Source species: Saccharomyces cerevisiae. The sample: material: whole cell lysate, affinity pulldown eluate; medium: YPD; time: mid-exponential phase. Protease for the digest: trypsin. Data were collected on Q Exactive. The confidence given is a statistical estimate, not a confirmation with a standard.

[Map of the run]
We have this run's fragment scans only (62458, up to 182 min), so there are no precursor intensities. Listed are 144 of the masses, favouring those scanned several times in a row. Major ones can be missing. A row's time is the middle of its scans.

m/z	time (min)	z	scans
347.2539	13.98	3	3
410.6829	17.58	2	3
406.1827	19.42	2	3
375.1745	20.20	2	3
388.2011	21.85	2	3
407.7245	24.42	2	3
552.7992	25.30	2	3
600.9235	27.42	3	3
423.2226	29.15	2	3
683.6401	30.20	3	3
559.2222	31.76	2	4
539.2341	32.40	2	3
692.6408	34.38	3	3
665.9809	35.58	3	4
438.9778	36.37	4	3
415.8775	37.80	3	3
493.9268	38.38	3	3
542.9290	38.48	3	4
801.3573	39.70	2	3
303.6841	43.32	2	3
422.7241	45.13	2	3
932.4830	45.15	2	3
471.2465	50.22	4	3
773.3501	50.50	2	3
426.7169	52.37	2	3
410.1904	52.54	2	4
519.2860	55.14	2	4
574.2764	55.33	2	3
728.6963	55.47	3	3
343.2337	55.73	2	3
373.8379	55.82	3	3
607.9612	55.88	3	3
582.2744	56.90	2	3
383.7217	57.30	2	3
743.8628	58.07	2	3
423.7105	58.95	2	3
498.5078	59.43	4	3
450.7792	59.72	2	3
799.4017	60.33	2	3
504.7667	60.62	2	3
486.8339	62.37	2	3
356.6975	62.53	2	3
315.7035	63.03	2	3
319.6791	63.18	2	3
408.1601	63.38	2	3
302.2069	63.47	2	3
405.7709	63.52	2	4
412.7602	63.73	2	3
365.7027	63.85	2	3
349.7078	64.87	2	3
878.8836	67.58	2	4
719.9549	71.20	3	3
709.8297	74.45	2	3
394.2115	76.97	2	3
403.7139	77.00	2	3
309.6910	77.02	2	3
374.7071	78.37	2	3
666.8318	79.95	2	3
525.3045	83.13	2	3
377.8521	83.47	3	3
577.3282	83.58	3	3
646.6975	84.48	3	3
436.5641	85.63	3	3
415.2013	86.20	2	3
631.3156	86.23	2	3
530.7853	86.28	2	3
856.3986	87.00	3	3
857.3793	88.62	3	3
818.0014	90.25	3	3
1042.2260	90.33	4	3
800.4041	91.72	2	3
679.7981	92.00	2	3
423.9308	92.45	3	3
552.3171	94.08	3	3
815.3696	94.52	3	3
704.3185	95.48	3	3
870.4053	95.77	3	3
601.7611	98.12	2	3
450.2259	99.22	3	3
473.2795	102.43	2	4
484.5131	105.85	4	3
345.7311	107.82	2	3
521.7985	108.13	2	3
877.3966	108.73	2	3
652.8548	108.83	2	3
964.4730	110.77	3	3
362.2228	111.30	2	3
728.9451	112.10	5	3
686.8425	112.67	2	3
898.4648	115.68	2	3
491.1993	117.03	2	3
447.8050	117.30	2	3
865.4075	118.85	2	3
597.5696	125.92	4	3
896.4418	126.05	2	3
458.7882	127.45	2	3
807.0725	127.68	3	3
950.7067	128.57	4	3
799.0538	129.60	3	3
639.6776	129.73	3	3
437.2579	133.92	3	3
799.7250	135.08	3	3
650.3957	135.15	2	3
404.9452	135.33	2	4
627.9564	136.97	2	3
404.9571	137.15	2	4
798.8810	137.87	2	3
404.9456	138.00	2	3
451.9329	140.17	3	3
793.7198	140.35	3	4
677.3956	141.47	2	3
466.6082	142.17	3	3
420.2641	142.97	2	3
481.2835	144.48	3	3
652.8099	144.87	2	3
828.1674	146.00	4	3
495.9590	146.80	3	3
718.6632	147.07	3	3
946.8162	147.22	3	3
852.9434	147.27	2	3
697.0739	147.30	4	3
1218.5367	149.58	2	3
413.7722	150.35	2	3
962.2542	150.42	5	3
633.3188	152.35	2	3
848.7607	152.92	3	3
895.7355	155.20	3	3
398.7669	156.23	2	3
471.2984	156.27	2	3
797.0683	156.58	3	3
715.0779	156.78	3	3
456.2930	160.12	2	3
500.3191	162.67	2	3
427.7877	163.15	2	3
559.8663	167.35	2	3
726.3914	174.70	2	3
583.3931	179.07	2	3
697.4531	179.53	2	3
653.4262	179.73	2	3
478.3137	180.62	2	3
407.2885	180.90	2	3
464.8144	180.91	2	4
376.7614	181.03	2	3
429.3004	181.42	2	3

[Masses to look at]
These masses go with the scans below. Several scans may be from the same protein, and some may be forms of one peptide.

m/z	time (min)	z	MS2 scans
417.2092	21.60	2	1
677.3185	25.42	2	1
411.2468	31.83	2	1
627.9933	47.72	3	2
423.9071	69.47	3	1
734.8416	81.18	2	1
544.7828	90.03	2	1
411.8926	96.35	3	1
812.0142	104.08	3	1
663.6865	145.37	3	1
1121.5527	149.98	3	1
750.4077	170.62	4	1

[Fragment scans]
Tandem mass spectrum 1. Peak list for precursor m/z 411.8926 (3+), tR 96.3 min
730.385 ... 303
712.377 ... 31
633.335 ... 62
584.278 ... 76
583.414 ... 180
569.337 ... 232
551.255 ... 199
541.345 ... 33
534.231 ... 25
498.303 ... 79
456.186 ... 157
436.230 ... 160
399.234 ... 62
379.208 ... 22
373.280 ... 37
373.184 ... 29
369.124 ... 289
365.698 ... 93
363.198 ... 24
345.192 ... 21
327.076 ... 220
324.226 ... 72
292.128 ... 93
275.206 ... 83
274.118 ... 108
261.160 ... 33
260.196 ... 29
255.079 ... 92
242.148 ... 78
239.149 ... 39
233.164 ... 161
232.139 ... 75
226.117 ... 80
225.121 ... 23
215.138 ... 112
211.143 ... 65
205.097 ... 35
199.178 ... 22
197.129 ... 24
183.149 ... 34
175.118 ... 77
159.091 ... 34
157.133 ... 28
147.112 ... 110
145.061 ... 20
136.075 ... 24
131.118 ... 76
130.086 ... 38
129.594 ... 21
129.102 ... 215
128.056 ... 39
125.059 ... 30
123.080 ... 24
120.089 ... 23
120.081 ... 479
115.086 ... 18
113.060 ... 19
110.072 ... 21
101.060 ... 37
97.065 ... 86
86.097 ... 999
Likeliest peptide: LFGSVPGWDKK (more likely than not, 75%)
Source protein: Diphosphomevalonate decarboxylase (MVD1, P32377), if the peptide is right
Annotation:
m/z 147.112: y1+
m/z 275.206: y2+
m/z 633.335: y5+
m/z 730.385: y6+
m/z 365.698: y6++
m/z 261.160: b2+
m/z 129.102: y1-H2O+
m/z 130.086: y1-NH3+
m/z 129.594: y2-NH3++
m/z 712.377: y6-H2O+
m/z 233.164: a2+
m/z 145.061: int. GS
m/z 197.129: int. VP
m/z 205.097: int. FG
m/z 274.118: int. FGS-H2O
m/z 292.128: int. FGS
m/z 456.186: int. PGWD
m/z 584.278: int. PGWDK
m/z 86.097: L/I immonium
m/z 120.081: F immonium
m/z 159.091: W immonium

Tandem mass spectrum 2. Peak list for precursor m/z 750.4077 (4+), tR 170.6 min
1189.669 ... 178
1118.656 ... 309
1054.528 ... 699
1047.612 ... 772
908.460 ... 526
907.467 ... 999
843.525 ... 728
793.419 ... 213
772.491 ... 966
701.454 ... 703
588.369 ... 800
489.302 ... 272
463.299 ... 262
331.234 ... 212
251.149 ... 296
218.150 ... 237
Likeliest peptide: LHIVSENNFPTAAGLASSAAGFAALVSAIAK (highly likely, 90%)
Source protein: Diphosphomevalonate decarboxylase (MVD1, P32377)
Annotation:
m/z 218.150: y2+
m/z 331.234: y3+
m/z 489.302: y5+
m/z 588.369: y6+
m/z 701.454: y7+
m/z 772.491: y8+
m/z 843.525: y9+
m/z 1047.612: y11+
m/z 1118.656: y12+
m/z 251.149: b2+
m/z 463.299: b4+
m/z 793.419: b7+
m/z 907.467: b8+
m/z 1054.528: b9+

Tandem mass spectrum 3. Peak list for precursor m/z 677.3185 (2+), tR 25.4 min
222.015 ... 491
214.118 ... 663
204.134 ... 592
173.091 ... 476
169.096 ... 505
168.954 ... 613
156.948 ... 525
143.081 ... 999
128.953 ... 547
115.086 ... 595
Likeliest peptide: AAAEDTAKDNYGK (highly likely, 90%)
Source protein: Aspartate--tRNA ligase, cytoplasmic (DPS1, P04802)
Annotation:
m/z 204.134: y2+
m/z 143.081: b2+
m/z 214.118: b3+
m/z 115.086: a2+
m/z 173.091: int. TA

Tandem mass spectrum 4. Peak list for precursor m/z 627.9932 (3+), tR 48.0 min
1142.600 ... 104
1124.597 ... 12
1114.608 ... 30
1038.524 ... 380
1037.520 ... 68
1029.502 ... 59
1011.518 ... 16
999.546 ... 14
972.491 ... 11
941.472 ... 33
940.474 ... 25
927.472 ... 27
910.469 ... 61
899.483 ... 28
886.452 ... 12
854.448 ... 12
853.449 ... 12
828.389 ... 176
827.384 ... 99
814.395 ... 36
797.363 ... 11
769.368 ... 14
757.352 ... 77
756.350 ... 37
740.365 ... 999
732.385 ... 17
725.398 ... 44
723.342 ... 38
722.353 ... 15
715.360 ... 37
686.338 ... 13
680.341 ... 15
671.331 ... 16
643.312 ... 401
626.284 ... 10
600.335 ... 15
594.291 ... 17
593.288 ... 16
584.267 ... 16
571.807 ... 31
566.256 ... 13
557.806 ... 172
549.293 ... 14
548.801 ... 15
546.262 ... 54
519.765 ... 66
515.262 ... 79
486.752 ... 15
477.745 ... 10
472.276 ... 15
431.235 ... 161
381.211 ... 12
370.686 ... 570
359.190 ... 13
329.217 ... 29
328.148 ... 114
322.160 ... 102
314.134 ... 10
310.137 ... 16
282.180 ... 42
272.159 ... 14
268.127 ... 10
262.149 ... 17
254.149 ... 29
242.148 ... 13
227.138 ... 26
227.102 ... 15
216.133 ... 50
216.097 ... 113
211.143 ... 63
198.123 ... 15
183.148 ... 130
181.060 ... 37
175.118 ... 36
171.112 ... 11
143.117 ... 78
Likeliest peptide: unknown

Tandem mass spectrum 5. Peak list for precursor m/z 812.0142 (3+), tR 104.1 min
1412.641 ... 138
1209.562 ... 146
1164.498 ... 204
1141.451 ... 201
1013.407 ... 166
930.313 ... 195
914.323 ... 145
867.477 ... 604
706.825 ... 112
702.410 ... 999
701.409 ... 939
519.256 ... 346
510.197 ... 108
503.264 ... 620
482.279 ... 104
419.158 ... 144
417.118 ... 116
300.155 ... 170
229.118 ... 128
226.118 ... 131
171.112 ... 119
Likeliest peptide: AEDGHDSMAVQIADSSDWPQM[+15.9949]K (about even, 55%)
Source protein: Diphosphomevalonate decarboxylase (MVD1, P32377), if the peptide is right
Annotation:
m/z 519.256: y4+
m/z 510.197: b5+
m/z 914.323: b9+
m/z 1013.407: b10+
m/z 1141.451: b11+

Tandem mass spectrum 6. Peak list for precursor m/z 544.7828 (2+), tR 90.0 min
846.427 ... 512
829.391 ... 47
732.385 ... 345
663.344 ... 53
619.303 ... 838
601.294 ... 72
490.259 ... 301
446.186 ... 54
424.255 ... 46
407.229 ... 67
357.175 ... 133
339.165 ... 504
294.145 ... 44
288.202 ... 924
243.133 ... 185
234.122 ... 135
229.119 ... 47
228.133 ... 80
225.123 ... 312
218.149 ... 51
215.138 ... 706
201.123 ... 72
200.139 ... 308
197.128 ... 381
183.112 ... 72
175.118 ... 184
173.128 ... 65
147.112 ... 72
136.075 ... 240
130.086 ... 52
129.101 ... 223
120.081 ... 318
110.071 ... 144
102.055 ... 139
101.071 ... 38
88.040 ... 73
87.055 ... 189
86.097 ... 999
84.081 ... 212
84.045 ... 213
Likeliest peptide: ELNIESDLR (almost certain, 99%)
Source protein: Probable ERAD-associated E3 ubiquitin-protein ligase ASI1 (ASI3, P53983)
Annotation:
m/z 175.118: y1+
m/z 288.202: y2+
m/z 490.259: y4+
m/z 619.303: y5+
m/z 732.385: y6+
m/z 846.427: y7+
m/z 243.133: b2+
m/z 357.175: b3+
m/z 601.294: y5-H2O+
m/z 225.123: b2-H2O+
m/z 339.165: b3-H2O+
m/z 102.055: a1+
m/z 215.138: a2+
m/z 200.139: int. LN-CO
m/z 201.123: int. DL-CO
m/z 228.133: int. LN
m/z 229.119: int. DL
m/z 84.045: E-H2O immonium
m/z 86.097: L/I immonium
m/z 87.055: N immonium
m/z 88.040: D immonium

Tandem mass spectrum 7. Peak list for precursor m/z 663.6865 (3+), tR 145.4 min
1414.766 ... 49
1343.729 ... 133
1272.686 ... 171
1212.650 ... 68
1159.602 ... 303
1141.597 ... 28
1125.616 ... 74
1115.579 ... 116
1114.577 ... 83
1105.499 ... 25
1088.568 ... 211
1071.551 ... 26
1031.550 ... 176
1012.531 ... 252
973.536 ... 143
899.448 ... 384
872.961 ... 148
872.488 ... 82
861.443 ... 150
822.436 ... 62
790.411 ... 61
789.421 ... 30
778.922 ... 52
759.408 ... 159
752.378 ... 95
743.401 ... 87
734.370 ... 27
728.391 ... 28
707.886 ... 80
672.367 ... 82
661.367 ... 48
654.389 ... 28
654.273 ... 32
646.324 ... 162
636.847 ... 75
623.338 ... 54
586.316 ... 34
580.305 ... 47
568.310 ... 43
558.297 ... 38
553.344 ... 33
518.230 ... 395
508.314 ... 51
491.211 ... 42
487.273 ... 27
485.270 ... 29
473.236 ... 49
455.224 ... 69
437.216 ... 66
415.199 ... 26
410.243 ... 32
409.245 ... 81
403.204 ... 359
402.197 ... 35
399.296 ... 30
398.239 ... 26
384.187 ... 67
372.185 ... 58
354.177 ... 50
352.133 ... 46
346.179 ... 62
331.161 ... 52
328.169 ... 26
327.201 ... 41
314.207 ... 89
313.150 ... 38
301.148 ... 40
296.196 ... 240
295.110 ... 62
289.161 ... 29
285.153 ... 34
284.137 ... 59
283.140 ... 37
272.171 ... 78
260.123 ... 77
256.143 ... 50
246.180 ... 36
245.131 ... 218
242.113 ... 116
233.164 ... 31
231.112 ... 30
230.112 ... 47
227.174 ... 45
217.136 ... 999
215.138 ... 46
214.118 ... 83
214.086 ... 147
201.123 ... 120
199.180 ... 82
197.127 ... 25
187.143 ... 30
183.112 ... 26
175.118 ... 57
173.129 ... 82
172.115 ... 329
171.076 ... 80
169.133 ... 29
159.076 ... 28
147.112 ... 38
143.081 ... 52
Likeliest peptide: MTISAKSRHLALGTDMTR (about even, 60%) or MITSAKSRHLALGTDMTR (less likely, 30%)
The order of two neighbouring residues is in doubt.
Source protein: Probable electron transfer flavoprotein-ubiquinone oxidoreductase, mitochondrial (CIR2, Q08822), if the peptide is right
Annotation (first sequence):
m/z 175.118: y1+
m/z 1114.577: y10+
m/z 743.401: y13++
m/z 778.922: y14++
m/z 822.436: y15++
m/z 586.316: y16+++
m/z 346.179: b3+
m/z 1012.531: b9+
m/z 1125.616: b10+
m/z 328.169: b3-H2O+
m/z 415.199: b4-H2O+
m/z 899.448: b17-NH3++

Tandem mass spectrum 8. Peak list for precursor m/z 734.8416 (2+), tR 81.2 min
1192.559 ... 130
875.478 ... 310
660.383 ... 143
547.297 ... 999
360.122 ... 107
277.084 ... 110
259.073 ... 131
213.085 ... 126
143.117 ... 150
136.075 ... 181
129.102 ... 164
Likeliest peptide: EM[+15.9949]TTDSQLPGFAR (highly likely, 90%)
Source protein: Probable ERAD-associated E3 ubiquitin-protein ligase ASI1 (ASI3, P53983)
Annotation:
m/z 547.297: y5+
m/z 660.383: y6+
m/z 875.478: y8+
m/z 277.084: b2+
m/z 213.085: b2-CH4SO+
m/z 259.073: b2-H2O+
m/z 360.122: b3-H2O+

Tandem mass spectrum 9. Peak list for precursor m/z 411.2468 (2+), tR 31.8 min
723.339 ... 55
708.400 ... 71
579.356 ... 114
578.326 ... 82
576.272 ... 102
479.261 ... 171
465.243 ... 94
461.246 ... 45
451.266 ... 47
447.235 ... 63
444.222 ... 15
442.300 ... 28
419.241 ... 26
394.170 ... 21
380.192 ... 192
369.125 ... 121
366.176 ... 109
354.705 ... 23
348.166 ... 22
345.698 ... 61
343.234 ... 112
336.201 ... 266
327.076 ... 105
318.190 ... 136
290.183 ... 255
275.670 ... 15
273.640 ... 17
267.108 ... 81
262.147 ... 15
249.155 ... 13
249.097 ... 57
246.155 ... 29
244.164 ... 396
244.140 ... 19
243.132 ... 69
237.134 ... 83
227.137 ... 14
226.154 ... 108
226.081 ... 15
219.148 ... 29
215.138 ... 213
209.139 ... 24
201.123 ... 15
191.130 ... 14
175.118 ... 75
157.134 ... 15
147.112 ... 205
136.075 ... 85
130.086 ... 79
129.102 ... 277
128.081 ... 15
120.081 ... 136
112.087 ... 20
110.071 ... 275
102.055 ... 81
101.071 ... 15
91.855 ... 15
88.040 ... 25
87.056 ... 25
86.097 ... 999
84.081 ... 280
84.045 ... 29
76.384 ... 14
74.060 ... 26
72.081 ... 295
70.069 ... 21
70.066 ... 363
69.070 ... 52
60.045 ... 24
Likeliest peptide: IEHVVPK (almost certain, 99%)
Source protein: Diphosphomevalonate decarboxylase (MVD1, P32377)
Annotation:
m/z 147.112: y1+
m/z 244.164: y2+
m/z 343.234: y3+
m/z 442.300: y4+
m/z 579.356: y5+
m/z 290.183: y5++
m/z 708.400: y6+
m/z 354.705: y6++
m/z 243.132: b2+
m/z 380.192: b3+
m/z 479.261: b4+
m/z 578.326: b5+
m/z 129.102: y1-H2O+
m/z 130.086: y1-NH3+
m/z 226.154: y2-H2O+
m/z 227.137: y2-NH3+
m/z 345.698: y6-H2O++
m/z 461.246: b4-H2O+
m/z 215.138: a2+
m/z 451.266: a4+
m/z 209.139: int. HV-CO
m/z 237.134: int. HV
m/z 249.097: int. EH-H2O
m/z 267.108: int. EH
m/z 336.201: int. HVV
m/z 348.166: int. EHV-H2O
m/z 366.176: int. EHV
m/z 465.243: int. EHVV
m/z 70.066: P immonium
m/z 72.081: V immonium
m/z 84.045: E-H2O immonium
m/z 84.081: K-NH3 immonium
m/z 86.097: L/I immonium
m/z 102.055: E immonium
m/z 110.071: H immonium

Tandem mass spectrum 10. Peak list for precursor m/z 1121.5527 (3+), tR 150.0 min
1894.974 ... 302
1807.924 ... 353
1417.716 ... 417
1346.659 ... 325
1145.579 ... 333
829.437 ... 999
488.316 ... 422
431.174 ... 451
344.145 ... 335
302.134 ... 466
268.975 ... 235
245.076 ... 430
Likeliest peptide: SVDEVAAFSNSYVVSGHLNQLQSTPEDLLSR (about even, 60%)
Source protein: Probable ERAD-associated E3 ubiquitin-protein ligase ASI1 (ASI3, P53983), if the peptide is right
Annotation:
m/z 488.316: y4+
m/z 829.437: y7+
m/z 1145.579: y10+
m/z 1807.924: y16+
m/z 1894.974: y17+
m/z 302.134: b3+
m/z 431.174: b4+
m/z 245.076: int. DE
m/z 344.145: int. VDE

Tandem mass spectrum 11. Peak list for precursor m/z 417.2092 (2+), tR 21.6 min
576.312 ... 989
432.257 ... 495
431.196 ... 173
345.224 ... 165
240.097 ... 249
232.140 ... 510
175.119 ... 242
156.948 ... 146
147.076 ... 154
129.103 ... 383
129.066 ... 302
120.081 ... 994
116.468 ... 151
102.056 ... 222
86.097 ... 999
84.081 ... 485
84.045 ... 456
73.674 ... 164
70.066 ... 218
Likeliest peptide: EQGSSLGR (almost certain, 99%)
Source protein: Carbamoyl phosphate synthase arginine-specific small chain (CPA1, P07258)
Annotation:
m/z 175.119: y1+
m/z 232.140: y2+
m/z 345.224: y3+
m/z 432.257: y4+
m/z 576.312: y6+
m/z 240.097: b2-H2O+
m/z 102.056: a1+
m/z 84.045: E-H2O immonium
m/z 86.097: L/I immonium

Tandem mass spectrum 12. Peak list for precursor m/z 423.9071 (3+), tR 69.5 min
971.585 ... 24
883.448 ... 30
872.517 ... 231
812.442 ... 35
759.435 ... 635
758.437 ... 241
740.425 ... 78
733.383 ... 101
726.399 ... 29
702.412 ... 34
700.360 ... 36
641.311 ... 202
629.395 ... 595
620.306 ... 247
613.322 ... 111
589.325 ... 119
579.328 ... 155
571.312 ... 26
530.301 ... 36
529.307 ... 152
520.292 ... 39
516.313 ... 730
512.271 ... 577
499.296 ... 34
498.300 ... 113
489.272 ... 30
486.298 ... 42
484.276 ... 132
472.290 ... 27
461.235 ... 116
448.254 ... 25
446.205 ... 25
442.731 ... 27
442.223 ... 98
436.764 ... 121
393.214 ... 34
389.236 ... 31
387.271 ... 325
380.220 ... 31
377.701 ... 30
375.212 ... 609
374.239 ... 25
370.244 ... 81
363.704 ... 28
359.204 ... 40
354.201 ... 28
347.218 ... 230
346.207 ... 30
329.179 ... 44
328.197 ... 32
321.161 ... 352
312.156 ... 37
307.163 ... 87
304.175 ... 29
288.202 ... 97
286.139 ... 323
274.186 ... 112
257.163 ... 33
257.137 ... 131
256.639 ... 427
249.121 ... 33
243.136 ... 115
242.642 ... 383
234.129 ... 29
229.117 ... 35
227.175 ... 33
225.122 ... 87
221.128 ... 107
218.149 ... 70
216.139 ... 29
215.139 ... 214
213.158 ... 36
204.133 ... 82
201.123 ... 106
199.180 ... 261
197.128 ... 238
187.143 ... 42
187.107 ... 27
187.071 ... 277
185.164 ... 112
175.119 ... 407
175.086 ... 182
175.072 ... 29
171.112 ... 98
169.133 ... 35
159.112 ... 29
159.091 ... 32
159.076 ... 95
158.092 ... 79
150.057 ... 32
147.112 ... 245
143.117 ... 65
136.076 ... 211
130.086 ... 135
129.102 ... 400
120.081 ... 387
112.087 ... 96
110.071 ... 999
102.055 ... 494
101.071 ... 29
Likeliest peptide: RFAHEIELVR (almost certain, 99%)
Source protein: Aspartate--tRNA ligase, cytoplasmic (DPS1, P04802)
Annotation:
m/z 175.119: y1+
m/z 274.186: y2+
m/z 387.271: y3+
m/z 516.313: y4+
m/z 629.395: y5+
m/z 758.437: y6+
m/z 448.254: y7++
m/z 304.175: b2+
m/z 375.212: b3+
m/z 512.271: b4+
m/z 256.639: b4++
m/z 641.311: b5+
m/z 321.161: b5++
m/z 377.701: b6++
m/z 442.223: b7++
m/z 158.092: y1-NH3+
m/z 257.163: y2-NH3+
m/z 370.244: y3-NH3+
m/z 498.300: y4-H2O+
m/z 740.425: y6-H2O+
m/z 312.156: b5-H2O++
m/z 347.218: a3+
m/z 484.276: a4+
m/z 613.322: a5+
m/z 185.164: int. LV-CO
m/z 213.158: int. LV
m/z 102.055: E immonium
m/z 110.071: H immonium
m/z 112.087: R-NH3 immonium
m/z 120.081: F immonium

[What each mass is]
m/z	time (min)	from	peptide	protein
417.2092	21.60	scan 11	EQGSSLGR	CPA1
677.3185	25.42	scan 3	AAAEDTAKDNYGK	DPS1
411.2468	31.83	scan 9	IEHVVPK	MVD1
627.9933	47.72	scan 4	unassigned	-
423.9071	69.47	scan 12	RFAHEIELVR	DPS1
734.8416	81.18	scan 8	EM[+15.9949]TTDSQLPGFAR	ASI3
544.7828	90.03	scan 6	ELNIESDLR	ASI3
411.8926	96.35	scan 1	LFGSVPGWDKK (uncertain)	MVD1, if the peptide is right
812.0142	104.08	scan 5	AEDGHDSMAVQIADSSDWPQM[+15.9949]K (uncertain)	MVD1, if the peptide is right
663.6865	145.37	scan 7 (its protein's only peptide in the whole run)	MTISAKSRHLALGTDMTR (uncertain)	CIR2, if the peptide is right (rests on one peptide)
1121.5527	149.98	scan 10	SVDEVAAFSNSYVVSGHLNQLQSTPEDLLSR (uncertain)	ASI3, if the peptide is right
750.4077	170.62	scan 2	LHIVSENNFPTAAGLASSAAGFAALVSAIAK	MVD1

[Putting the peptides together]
- Scans 2 and 9: 2 peptides of Diphosphomevalonate decarboxylase (MVD1, P32377). These scans cover residues 104-134 and 226-232 of its 396 residues. Scans 1 and 5 may belong here too.
- Scans 3 and 12: 2 peptides of Aspartate--tRNA ligase, cytoplasmic (DPS1, P04802). These scans cover residues 65-77 and 372-381 of its 557 residues.
- Scans 6 and 8: 2 peptides of Probable ERAD-associated E3 ubiquitin-protein ligase ASI1 (ASI3, P53983). These scans cover residues 387-399 and 466-474 of its 676 residues. Scan 10 may belong here too.